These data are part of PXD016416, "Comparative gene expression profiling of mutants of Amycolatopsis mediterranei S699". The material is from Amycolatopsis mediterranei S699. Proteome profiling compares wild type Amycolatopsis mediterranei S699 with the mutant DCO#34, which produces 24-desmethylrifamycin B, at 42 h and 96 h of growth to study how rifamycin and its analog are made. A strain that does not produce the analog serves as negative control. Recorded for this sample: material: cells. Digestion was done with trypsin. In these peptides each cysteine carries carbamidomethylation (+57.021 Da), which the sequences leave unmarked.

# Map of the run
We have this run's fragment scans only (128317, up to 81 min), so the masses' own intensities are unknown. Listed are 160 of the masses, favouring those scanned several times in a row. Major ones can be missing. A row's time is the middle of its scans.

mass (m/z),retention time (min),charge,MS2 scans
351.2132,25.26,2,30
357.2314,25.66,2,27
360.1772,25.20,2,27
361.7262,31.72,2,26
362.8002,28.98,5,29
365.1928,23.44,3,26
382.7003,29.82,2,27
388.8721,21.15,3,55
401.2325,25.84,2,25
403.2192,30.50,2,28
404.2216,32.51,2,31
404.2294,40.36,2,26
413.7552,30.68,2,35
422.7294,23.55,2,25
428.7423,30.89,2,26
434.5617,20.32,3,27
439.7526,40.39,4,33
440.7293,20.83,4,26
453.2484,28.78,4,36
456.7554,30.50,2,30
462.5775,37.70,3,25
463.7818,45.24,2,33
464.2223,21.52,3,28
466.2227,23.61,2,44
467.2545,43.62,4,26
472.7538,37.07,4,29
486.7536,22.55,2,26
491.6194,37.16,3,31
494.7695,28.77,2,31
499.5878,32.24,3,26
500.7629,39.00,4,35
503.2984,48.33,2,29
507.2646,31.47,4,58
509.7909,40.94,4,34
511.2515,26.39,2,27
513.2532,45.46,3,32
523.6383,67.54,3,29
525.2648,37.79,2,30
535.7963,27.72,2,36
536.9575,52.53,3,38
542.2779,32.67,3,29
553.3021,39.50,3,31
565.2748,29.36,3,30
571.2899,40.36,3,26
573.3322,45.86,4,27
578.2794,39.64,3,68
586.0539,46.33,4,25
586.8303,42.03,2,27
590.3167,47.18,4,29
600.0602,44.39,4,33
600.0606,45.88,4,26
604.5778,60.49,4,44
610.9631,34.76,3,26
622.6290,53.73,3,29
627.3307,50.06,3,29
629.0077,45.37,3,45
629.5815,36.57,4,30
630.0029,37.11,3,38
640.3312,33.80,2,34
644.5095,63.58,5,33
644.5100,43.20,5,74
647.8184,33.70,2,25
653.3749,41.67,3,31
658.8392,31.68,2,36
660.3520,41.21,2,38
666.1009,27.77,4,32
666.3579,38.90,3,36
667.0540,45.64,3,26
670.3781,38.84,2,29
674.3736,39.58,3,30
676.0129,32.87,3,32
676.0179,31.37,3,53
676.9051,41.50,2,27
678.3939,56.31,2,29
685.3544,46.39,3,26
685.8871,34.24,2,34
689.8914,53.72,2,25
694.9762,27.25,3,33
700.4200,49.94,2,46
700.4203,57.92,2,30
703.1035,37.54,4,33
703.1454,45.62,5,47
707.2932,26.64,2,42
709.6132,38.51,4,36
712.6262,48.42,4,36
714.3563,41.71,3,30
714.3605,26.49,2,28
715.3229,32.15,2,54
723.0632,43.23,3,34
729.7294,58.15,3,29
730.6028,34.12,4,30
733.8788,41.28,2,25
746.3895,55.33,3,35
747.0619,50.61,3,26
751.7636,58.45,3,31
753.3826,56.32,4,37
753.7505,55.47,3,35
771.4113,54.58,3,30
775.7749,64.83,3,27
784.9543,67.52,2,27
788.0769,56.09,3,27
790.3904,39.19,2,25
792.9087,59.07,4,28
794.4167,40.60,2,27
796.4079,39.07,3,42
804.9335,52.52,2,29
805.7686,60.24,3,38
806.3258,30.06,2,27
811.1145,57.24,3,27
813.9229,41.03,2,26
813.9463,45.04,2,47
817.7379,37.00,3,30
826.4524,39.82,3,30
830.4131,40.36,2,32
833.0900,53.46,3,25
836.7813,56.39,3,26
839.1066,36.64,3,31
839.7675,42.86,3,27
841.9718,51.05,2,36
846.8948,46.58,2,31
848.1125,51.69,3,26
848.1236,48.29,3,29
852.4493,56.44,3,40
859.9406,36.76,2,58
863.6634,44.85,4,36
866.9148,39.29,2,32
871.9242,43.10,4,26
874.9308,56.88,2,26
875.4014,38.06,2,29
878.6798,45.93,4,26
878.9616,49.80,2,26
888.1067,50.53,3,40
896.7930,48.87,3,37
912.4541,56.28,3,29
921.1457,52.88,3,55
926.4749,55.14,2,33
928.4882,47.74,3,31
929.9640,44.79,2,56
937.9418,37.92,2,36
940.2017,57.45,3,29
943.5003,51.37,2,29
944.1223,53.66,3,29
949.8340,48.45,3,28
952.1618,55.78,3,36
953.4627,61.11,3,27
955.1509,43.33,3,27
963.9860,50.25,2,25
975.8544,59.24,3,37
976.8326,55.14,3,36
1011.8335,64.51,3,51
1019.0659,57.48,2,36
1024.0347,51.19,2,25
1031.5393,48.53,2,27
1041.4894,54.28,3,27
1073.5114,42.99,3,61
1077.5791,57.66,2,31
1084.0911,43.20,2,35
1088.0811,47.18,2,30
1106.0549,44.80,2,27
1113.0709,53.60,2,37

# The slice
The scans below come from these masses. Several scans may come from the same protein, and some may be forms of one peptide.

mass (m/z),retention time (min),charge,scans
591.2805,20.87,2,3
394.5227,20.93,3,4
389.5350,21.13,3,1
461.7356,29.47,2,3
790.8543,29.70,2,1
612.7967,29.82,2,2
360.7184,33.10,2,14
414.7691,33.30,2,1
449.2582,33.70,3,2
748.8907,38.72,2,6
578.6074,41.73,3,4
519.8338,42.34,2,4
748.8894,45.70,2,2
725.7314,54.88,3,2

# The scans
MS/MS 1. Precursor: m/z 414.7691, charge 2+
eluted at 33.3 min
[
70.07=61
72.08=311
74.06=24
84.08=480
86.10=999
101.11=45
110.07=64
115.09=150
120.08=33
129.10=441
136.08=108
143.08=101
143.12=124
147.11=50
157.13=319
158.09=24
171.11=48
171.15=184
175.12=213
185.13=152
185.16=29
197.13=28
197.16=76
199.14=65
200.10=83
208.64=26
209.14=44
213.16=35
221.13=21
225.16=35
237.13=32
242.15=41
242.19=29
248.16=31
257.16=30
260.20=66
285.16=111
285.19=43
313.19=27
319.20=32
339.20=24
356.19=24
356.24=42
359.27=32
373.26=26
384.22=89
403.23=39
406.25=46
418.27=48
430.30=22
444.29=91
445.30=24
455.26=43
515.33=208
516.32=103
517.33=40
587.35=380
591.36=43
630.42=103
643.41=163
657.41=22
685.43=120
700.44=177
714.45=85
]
Call: KLALLDR - 98%
Protein: DUF2332 domain-containing protein (RAM_05580, A0A9R0NS40)
Matched peaks:
y1 175.12
y3 403.23
y5 587.35
y6 700.44
b2 242.19
y1-NH3 158.09
b2-NH3 225.16
b6-NH3++ 319.20
a1 101.11
precursor-NH3++ 406.25
imm(K-NH3) 84.08
imm(L/I) 86.10
Probable co-eluting peptide: AAGLAAVVR, 2+, precursor 414.26. Ions: b2 143.08, b3 200.10, b4 313.19, y3 373.26, b5 384.22, y4 444.29, b6 455.26, y5 515.33, y7 685.43

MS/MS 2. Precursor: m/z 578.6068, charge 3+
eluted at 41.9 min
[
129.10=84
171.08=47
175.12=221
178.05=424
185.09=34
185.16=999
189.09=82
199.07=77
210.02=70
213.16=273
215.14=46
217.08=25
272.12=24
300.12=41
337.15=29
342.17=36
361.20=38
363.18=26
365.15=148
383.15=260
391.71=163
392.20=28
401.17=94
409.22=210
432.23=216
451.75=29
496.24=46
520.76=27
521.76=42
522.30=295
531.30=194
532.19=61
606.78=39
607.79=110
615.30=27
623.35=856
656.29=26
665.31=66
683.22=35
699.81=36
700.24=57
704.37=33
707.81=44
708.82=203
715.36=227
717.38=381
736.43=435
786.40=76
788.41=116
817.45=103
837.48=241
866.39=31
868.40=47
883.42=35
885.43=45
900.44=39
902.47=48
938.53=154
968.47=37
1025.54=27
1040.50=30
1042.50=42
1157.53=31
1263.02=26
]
Call: not identified

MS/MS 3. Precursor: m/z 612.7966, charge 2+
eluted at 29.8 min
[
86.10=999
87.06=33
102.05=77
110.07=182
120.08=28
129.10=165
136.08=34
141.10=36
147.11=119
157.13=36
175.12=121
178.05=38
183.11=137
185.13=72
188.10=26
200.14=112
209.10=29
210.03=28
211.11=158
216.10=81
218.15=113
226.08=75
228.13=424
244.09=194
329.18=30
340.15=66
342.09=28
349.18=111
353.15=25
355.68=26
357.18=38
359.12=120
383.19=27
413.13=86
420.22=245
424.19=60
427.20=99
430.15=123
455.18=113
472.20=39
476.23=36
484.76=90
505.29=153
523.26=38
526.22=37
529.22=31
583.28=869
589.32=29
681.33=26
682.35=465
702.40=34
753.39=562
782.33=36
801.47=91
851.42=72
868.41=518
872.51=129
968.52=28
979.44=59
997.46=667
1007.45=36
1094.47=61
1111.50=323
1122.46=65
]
Call: INEDAVYASSR - 99%
Protein: Protein phosphatase (RAM_45875, A0A9R0UE86)
Matched peaks:
y1 175.12
y3 349.18
y4 420.22
y5 583.28
y6 682.35
y7 753.39
y8 868.41
y9 997.46
y10 1111.50
b2 228.13
b3 357.18
b4 472.20
y9-H2O 979.44
y10-NH3 1094.47
b2-NH3 211.11
b3-NH3 340.15
b4-NH3 455.18
b5-NH3 526.22
a2 200.14
a3 329.18
internal NE-H2O 226.08
internal NE 244.09
internal NED 359.12
internal NEDA 430.15
imm(L/I) 86.10
imm(N) 87.06
imm(E) 102.05
imm(Y) 136.08
Probable co-eluting peptide: NTHAVLLEEAK, 2+, precursor 612.83. Ions: y1 147.11, b2 216.10, y2 218.15, b3 353.15, b4 424.19, y4 476.23, b5 523.26, y6 702.40, y7 801.47, y8 872.51

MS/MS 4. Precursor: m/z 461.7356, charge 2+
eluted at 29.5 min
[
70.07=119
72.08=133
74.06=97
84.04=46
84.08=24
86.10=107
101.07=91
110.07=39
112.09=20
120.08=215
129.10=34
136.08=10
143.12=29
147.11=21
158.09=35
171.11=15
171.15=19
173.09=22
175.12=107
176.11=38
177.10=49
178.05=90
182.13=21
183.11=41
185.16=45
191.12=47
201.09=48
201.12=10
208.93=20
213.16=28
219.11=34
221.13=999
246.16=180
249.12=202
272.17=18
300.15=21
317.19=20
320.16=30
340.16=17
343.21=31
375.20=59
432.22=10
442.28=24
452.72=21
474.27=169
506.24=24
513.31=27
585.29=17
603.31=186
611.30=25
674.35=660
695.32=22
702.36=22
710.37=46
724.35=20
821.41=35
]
Call: TFAEVEAR - 99%
Protein: DUF2332 domain-containing protein (RAM_05580, A0A9R0NS40)
Matched peaks:
y1 175.12
y2 246.16
y3 375.20
y4 474.27
y5 603.31
y6 674.35
y7 821.41
b2 249.12
b3 320.16
y1-NH3 158.09
a1 74.06
a2 221.13
internal AE-CO 173.09
internal FA-CO 191.12
internal AE 201.09
internal FA 219.11
internal AEV 300.15
imm(V) 72.08
imm(E-H2O) 84.04
imm(R-NH3) 112.09
imm(F) 120.08

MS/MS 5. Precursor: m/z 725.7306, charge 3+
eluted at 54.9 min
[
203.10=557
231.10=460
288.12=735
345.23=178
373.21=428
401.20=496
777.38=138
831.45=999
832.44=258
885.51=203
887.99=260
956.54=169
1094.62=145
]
Call: TEGIIPAIESAHALAGALDLGR - 90%
Protein: Tryptophan synthase beta chain (trpB, A0A9R0U7N5)
Matched peaks:
y3 345.23
y9 885.51
y17++ 831.45
y18++ 887.99
b2 231.10
b3 288.12
b4 401.20
a2 203.10
a4 373.21

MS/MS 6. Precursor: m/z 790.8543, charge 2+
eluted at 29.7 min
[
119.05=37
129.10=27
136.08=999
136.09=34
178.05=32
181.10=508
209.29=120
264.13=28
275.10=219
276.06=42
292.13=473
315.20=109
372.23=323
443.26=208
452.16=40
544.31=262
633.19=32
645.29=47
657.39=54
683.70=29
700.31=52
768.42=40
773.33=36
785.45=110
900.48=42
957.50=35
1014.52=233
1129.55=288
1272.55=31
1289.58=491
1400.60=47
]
Call: YQCDGGDQLTAGPAK - 99%
Protein: DUF2332 domain-containing protein (RAM_05580, A0A9R0NS40)
Matched peaks:
y3 315.20
y4 372.23
y5 443.26
y6 544.31
y7 657.39
y8 785.45
y9 900.48
y10 957.50
y11 1014.52
y12 1129.55
y13 1289.58
y13++ 645.29
b2 292.13
b3 452.16
y1-H2O 129.10
y8-NH3 768.42
y13-NH3 1272.55
y14-NH3 1400.60
y14-H2O++ 700.31
b2-NH3 275.10
a2 264.13
internal CD 276.06
imm(Y) 136.08

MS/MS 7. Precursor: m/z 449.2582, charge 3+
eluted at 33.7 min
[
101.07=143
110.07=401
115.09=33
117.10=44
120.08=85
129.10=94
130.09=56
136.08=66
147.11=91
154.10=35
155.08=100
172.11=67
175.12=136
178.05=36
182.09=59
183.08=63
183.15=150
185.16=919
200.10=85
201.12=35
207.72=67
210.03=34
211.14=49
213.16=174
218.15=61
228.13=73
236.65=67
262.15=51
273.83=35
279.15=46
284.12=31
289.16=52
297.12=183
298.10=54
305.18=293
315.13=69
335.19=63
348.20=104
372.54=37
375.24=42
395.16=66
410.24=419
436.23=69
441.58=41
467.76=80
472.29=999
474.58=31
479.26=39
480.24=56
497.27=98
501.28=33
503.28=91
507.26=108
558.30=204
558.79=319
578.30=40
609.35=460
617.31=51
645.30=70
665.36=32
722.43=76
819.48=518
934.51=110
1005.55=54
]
Call: LVQADPIHPISR - 99%
Protein: DUF2332 domain-containing protein (RAM_05580, A0A9R0NS40)
Matched peaks:
y1 175.12
y2 262.15
y3 375.24
y4 472.29
y4++ 236.65
y5 609.35
y5++ 305.18
y6 722.43
y7 819.48
y7++ 410.24
y8 934.51
y8++ 467.76
y9 1005.55
y9++ 503.28
b2 213.16
y4-NH3++ 228.13
y10-H2O++ 558.30
y10-NH3++ 558.79
a2 185.16
internal QA-CO 172.11
internal PI-CO 183.15
internal QA 200.10
internal IS 201.12
internal PI 211.14
internal ADP 284.12
internal QAD 315.13
internal PIH 348.20
imm(Q) 101.07
imm(H) 110.07

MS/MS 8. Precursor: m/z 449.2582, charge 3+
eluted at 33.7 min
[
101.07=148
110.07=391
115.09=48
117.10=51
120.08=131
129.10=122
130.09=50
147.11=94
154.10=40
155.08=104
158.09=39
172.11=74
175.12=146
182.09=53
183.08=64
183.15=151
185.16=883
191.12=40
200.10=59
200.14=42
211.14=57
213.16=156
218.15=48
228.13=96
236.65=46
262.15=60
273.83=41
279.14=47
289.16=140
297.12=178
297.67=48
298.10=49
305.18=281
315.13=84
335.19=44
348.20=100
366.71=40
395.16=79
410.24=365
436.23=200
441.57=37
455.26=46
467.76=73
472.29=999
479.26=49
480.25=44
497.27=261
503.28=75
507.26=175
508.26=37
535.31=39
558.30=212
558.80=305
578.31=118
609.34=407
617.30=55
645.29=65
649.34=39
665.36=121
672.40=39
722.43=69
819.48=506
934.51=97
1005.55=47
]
Same precursor as scan 7 and at about the same time. Shared peaks include that scan's y5++, y6, y7, y7++, y8, y8++, y9 and y9++.
Call: LVQADPIHPISR - 99%
Protein: DUF2332 domain-containing protein (RAM_05580, A0A9R0NS40)
Matched peaks:
y1 175.12
y2 262.15
y4 472.29
y4++ 236.65
y5 609.34
y5++ 305.18
y6 722.43
y7 819.48
y7++ 410.24
y8 934.51
y8++ 467.76
y9 1005.55
y9++ 503.28
b2 213.16
y1-NH3 158.09
y4-NH3 455.26
y4-NH3++ 228.13
y10-H2O++ 558.30
y10-NH3++ 558.80
a2 185.16
internal QA-CO 172.11
internal PI-CO 183.15
internal QA 200.10
internal PI 211.14
internal QAD 315.13
internal PIH 348.20
imm(Q) 101.07
imm(H) 110.07

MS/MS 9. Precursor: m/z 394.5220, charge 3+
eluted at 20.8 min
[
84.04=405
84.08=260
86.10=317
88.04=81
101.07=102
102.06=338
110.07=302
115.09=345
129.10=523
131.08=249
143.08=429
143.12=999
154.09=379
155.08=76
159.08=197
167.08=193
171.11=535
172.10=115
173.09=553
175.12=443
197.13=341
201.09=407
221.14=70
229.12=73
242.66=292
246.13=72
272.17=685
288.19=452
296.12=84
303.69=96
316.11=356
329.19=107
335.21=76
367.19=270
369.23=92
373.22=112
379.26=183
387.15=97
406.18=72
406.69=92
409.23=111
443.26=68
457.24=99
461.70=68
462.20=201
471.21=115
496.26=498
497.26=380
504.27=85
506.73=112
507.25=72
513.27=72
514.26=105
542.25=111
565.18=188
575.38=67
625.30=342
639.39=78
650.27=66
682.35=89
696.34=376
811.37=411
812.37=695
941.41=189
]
Call: VAAEDAESHPR - 99%
Protein: Protein phosphatase (RAM_45875, A0A9R0UE86)
Matched peaks:
y1 175.12
y2 272.17
y3 409.23
y4 496.26
y5 625.30
y6 696.34
y7 811.37
y7++ 406.18
b2 171.11
y8-H2O++ 461.70
y8-NH3++ 462.20
a2 143.12
internal AED 316.11
internal AAED 387.15
imm(E-H2O) 84.04
imm(D) 88.04
imm(E) 102.06
imm(H) 110.07

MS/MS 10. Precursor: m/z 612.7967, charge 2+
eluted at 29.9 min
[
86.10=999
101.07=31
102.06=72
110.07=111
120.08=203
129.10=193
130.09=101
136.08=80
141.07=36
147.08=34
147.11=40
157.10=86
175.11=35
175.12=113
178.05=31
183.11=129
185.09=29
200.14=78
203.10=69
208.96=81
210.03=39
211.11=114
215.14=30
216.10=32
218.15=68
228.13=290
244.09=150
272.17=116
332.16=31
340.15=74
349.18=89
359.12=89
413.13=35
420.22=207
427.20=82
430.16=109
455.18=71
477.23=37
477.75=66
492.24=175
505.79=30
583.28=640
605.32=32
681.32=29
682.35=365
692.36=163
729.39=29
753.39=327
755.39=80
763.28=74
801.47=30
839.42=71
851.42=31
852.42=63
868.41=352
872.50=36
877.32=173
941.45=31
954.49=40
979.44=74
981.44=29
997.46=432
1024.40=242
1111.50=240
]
Same precursor as scan 3 and at about the same time. The peaks in common include scan 3's y3, y4, y5, y6, y7, y8, y9 and y10.
Call: INEDAVYASSR - 99%
Protein: Protein phosphatase (RAM_45875, A0A9R0UE86)
Matched peaks:
y1 175.12
y3 349.18
y4 420.22
y5 583.28
y6 682.35
y7 753.39
y8 868.41
y9 997.46
y10 1111.50
b2 228.13
y3-NH3 332.16
y9-H2O 979.44
b2-NH3 211.11
b3-NH3 340.15
b4-NH3 455.18
a2 200.14
internal NE-CO 216.10
internal NE 244.09
internal NED 359.12
internal NEDA 430.16
imm(L/I) 86.10
imm(E) 102.06
imm(Y) 136.08

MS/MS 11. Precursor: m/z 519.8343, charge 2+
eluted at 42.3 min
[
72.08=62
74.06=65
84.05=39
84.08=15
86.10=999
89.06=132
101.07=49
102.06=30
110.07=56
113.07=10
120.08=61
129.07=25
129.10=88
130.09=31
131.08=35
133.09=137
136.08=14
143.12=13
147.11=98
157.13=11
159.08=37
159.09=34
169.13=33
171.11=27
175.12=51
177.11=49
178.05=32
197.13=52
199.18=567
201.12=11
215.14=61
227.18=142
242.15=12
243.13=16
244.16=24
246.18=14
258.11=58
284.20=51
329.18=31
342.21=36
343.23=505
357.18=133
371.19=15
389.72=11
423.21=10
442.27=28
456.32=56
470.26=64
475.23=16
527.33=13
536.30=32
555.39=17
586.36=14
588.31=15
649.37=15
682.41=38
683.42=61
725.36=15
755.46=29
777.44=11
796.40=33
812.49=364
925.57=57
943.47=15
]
Call: LLGAEVIPVK - 99%
Protein: Tryptophan synthase beta chain (trpB, A0A9R0U7N5)
Matched peaks:
y1 147.11
y2 246.18
y3 343.23
y4 456.32
y5 555.39
y7 755.46
y8 812.49
y9 925.57
b2 227.18
b3 284.20
y1-H2O 129.10
y1-NH3 130.09
a2 199.18
internal GA-CO 101.07
internal GA 129.07
internal LG-CO 143.12
internal PV-CO 169.13
internal LG 171.11
internal PV 197.13
internal LGA 242.15
internal GAE 258.11
internal GAEV 357.18
internal LGAE 371.19
imm(V) 72.08
imm(E-H2O) 84.05
imm(K-NH3) 84.08
imm(L/I) 86.10
imm(E) 102.06

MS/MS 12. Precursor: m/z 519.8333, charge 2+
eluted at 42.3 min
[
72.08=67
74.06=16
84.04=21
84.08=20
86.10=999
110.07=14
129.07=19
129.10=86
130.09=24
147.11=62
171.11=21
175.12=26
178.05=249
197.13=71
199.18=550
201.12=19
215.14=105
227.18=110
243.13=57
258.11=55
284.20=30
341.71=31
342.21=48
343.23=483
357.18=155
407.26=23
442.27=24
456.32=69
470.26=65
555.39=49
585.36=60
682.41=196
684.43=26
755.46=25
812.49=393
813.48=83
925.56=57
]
Same precursor as scan 11 and at about the same time. Shared peaks include scan 11's b3, y1, y3, y4, y5, y7, y8 and y9.
Call: LLGAEVIPVK - 99%
Protein: Tryptophan synthase beta chain (trpB, A0A9R0U7N5)
Matched peaks:
y1 147.11
y3 343.23
y4 456.32
y5 555.39
y6 684.43
y7 755.46
y8 812.49
y9 925.56
b2 227.18
b3 284.20
y1-H2O 129.10
y1-NH3 130.09
a2 199.18
internal GA 129.07
internal LG 171.11
internal PV 197.13
internal GAE 258.11
internal GAEV 357.18
imm(V) 72.08
imm(E-H2O) 84.04
imm(K-NH3) 84.08
imm(L/I) 86.10

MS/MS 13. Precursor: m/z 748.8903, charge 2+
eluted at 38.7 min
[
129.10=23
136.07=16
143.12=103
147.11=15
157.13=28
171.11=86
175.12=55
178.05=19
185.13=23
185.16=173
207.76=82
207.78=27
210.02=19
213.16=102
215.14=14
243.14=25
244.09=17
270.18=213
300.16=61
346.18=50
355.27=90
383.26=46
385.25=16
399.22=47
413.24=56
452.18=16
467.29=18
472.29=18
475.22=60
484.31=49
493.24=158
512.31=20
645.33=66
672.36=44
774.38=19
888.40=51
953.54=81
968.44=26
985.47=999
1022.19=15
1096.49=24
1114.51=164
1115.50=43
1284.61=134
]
Call: LVGLEPGGEGIEGNR - 99%
Protein: Tryptophan synthase beta chain (trpB, A0A9R0U7N5)
Matched peaks:
y1 175.12
y3 346.18
y4 475.22
y6 645.33
y7 774.38
y9 888.40
y10 985.47
y10++ 493.24
y11 1114.51
y13 1284.61
b2 213.16
b3 270.18
b4 383.26
b5 512.31
y10-NH3 968.44
y11-H2O 1096.49
a2 185.16
a4 355.27
a5 484.31
internal GL-CO 143.12
internal GL 171.11
internal LE-CO 215.14
internal LE 243.14
internal GGE 244.09
internal GLE 300.16
internal VGLE 399.22

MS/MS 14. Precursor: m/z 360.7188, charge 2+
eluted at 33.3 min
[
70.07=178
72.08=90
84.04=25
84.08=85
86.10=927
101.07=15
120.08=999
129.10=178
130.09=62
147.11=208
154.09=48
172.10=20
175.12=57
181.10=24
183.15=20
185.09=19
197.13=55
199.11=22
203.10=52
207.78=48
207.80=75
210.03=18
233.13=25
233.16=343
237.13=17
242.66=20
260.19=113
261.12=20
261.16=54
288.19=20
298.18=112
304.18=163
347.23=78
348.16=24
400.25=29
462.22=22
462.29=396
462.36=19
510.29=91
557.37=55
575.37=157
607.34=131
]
Call: unassigned

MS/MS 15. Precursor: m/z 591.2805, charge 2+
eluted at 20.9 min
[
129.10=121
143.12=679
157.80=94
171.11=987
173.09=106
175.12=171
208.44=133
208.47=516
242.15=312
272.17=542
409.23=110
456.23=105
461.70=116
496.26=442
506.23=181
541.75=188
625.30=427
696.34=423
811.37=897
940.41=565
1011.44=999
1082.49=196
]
The same neutral mass as scan 9, at another charge and at about the same time. Recurring here: that scan's b2, y1, y2, y3, y4, y5, y6 and y7.
Call: VAAEDAESHPR - 99%
Protein: Protein phosphatase (RAM_45875, A0A9R0UE86)
Matched peaks:
y1 175.12
y2 272.17
y3 409.23
y4 496.26
y5 625.30
y6 696.34
y7 811.37
y8 940.41
y9 1011.44
y9++ 506.23
y10 1082.49
y10++ 541.75
b2 171.11
b3 242.15
y8-H2O++ 461.70
a2 143.12

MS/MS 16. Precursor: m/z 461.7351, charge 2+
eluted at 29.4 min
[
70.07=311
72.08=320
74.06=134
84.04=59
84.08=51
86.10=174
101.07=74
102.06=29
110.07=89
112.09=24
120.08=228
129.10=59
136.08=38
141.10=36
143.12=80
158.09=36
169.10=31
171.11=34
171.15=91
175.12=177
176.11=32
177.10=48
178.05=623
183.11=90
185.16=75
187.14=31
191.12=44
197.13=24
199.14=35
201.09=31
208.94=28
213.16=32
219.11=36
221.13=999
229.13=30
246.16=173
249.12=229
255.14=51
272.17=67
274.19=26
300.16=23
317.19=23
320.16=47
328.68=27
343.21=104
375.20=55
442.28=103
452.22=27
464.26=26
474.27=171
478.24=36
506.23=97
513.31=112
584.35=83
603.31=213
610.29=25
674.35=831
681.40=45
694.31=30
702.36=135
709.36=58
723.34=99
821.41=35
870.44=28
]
The same precursor as scan 4 and at about the same time. Shared peaks include that scan's b3, y1, y2, y3, y4, y5, y6 and y7.
Call: TFAEVEAR - 99%
Protein: DUF2332 domain-containing protein (RAM_05580, A0A9R0NS40)
Matched peaks:
y1 175.12
y2 246.16
y3 375.20
y4 474.27
y5 603.31
y6 674.35
y7 821.41
b2 249.12
b3 320.16
y1-NH3 158.09
y2-NH3 229.13
a1 74.06
a2 221.13
internal FA-CO 191.12
internal AE 201.09
internal FA 219.11
imm(V) 72.08
imm(E-H2O) 84.04
imm(E) 102.06
imm(R-NH3) 112.09
imm(F) 120.08

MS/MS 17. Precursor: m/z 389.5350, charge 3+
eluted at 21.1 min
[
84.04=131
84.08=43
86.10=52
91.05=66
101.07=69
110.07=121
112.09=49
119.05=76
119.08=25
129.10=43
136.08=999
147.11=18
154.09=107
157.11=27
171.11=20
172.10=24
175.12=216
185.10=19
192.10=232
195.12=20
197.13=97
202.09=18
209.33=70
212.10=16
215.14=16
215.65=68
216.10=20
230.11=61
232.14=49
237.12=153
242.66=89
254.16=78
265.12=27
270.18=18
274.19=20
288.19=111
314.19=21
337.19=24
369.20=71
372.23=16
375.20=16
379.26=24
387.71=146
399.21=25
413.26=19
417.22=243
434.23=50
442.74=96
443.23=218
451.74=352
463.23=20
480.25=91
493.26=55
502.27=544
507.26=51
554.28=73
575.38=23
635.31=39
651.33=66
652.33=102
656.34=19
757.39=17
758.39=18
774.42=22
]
Call: YTQTNEVRR - 99%
Protein: DUF2332 domain-containing protein (RAM_05580, A0A9R0NS40)
Matched peaks:
y1 175.12
y3++ 215.65
y5++ 337.19
y6 774.42
y6++ 387.71
y7++ 451.74
y8++ 502.27
b2 265.12
y1-H2O 157.11
y2-NH3 314.19
y3-NH3 413.26
y5-NH3 656.34
y6-NH3 757.39
y7-H2O++ 442.74
y7-NH3++ 443.23
y8-H2O++ 493.26
a2 237.12
internal TQ-H2O 212.10
internal TN 216.10
internal TQ 230.11
imm(E-H2O) 84.04
imm(Q) 101.07
imm(R-NH3) 112.09
imm(Y) 136.08
Probable co-eluting peptide: RPYPPGQHGR, 3+, precursor 388.87. Ions: y2 232.14, b2 254.16, y3 369.20, b3 417.22, y5 554.28, y6 651.33

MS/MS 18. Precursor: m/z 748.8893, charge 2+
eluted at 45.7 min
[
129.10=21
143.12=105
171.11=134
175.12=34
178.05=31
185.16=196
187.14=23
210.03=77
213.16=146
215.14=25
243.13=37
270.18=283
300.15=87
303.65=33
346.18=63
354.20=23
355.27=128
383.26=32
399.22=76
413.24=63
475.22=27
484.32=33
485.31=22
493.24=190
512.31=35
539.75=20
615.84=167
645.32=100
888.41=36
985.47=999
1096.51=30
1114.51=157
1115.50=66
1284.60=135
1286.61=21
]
Same precursor as scan 13, but 7 min later. Shared peaks include scan 13's y3, y4, y6, y9, y10, y10++, y11 and y13.
Call: LVGLEPGGEGIEGNR - 99%
Protein: Tryptophan synthase beta chain (trpB, A0A9R0U7N5)
Matched peaks:
y1 175.12
y3 346.18
y4 475.22
y6 645.32
y9 888.41
y10 985.47
y10++ 493.24
y11 1114.51
y13 1284.60
b2 213.16
b3 270.18
b4 383.26
b5 512.31
y11-H2O 1096.51
a2 185.16
a4 355.27
a5 484.32
internal GL-CO 143.12
internal GL 171.11
internal LE-CO 215.14
internal LE 243.13
internal GLE 300.15
internal VGLE 399.22

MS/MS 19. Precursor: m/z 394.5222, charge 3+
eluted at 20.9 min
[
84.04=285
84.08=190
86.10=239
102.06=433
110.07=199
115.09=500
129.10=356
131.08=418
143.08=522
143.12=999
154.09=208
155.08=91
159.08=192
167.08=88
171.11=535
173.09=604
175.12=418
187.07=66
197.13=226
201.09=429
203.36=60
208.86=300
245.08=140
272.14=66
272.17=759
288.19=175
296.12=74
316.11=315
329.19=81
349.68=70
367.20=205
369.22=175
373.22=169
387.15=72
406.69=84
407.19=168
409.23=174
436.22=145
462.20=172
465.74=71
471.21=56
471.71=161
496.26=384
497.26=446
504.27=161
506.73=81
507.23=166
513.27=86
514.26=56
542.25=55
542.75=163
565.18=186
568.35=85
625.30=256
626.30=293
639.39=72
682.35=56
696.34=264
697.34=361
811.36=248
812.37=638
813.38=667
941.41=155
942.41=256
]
The same precursor as scan 9 and at about the same time. Recurring here: scan 9's b2, y1, y2, y3, y4, y5, y6 and y7.
Call: VAAEDAESHPR - 99%
Protein: Protein phosphatase (RAM_45875, A0A9R0UE86)
Matched peaks:
y1 175.12
y2 272.17
y3 409.23
y4 496.26
y5 625.30
y6 696.34
y7 811.36
b2 171.11
a2 143.12
internal AED 316.11
internal AAED 387.15
imm(E-H2O) 84.04
imm(E) 102.06
imm(H) 110.07

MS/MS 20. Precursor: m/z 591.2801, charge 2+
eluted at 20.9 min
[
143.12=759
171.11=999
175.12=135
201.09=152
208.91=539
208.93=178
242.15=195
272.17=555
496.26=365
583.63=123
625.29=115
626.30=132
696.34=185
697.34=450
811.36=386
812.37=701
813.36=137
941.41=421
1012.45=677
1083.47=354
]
Same precursor as scan 15 and at about the same time. Recurring here: scan 15's b2, b3, y1, y2, y4, y6 and y7.
Call: VAAEDAESHPR - 99%
Protein: Protein phosphatase (RAM_45875, A0A9R0UE86)
Matched peaks:
y1 175.12
y2 272.17
y4 496.26
y6 696.34
y7 811.36
b2 171.11
b3 242.15
a2 143.12
internal AE 201.09

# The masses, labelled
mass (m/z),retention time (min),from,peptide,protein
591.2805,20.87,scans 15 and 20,VAAEDAESHPR,Protein phosphatase (A0A9R0UE86)
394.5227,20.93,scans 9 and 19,VAAEDAESHPR,Protein phosphatase (A0A9R0UE86)
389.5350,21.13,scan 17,YTQTNEVRR,DUF2332 domain-containing protein (A0A9R0NS40)
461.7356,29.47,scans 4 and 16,TFAEVEAR,DUF2332 domain-containing protein (A0A9R0NS40)
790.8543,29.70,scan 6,YQCDGGDQLTAGPAK,DUF2332 domain-containing protein (A0A9R0NS40)
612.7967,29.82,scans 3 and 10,INEDAVYASSR,Protein phosphatase (A0A9R0UE86)
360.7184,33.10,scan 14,unassigned,-
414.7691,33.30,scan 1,KLALLDR,DUF2332 domain-containing protein (A0A9R0NS40)
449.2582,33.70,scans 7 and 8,LVQADPIHPISR,DUF2332 domain-containing protein (A0A9R0NS40)
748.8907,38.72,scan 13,LVGLEPGGEGIEGNR,trpB
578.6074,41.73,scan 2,unassigned,-
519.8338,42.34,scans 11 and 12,LLGAEVIPVK,trpB
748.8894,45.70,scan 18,LVGLEPGGEGIEGNR,trpB
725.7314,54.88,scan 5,TEGIIPAIESAHALAGALDLGR,trpB

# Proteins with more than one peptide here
- Scans 1, 4, 6, 7, 8, 16 and 17: 5 peptides of DUF2332 domain-containing protein (RAM_05580, A0A9R0NS40). These scans cover residues 12-19, 62-73, 111-119, 160-174 and 197-203 of its 364 residues.
- Scans 3, 9, 10, 15, 19 and 20: 2 peptides of Protein phosphatase (RAM_45875, A0A9R0UE86). These scans cover residues 22-32 and 153-163 of its 247 residues.
- Scans 5, 11, 12, 13 and 18: 3 peptides of Tryptophan synthase beta chain (trpB, A0A9R0U7N5). These scans cover residues 159-168, 260-274 and 350-371 of its 403 residues.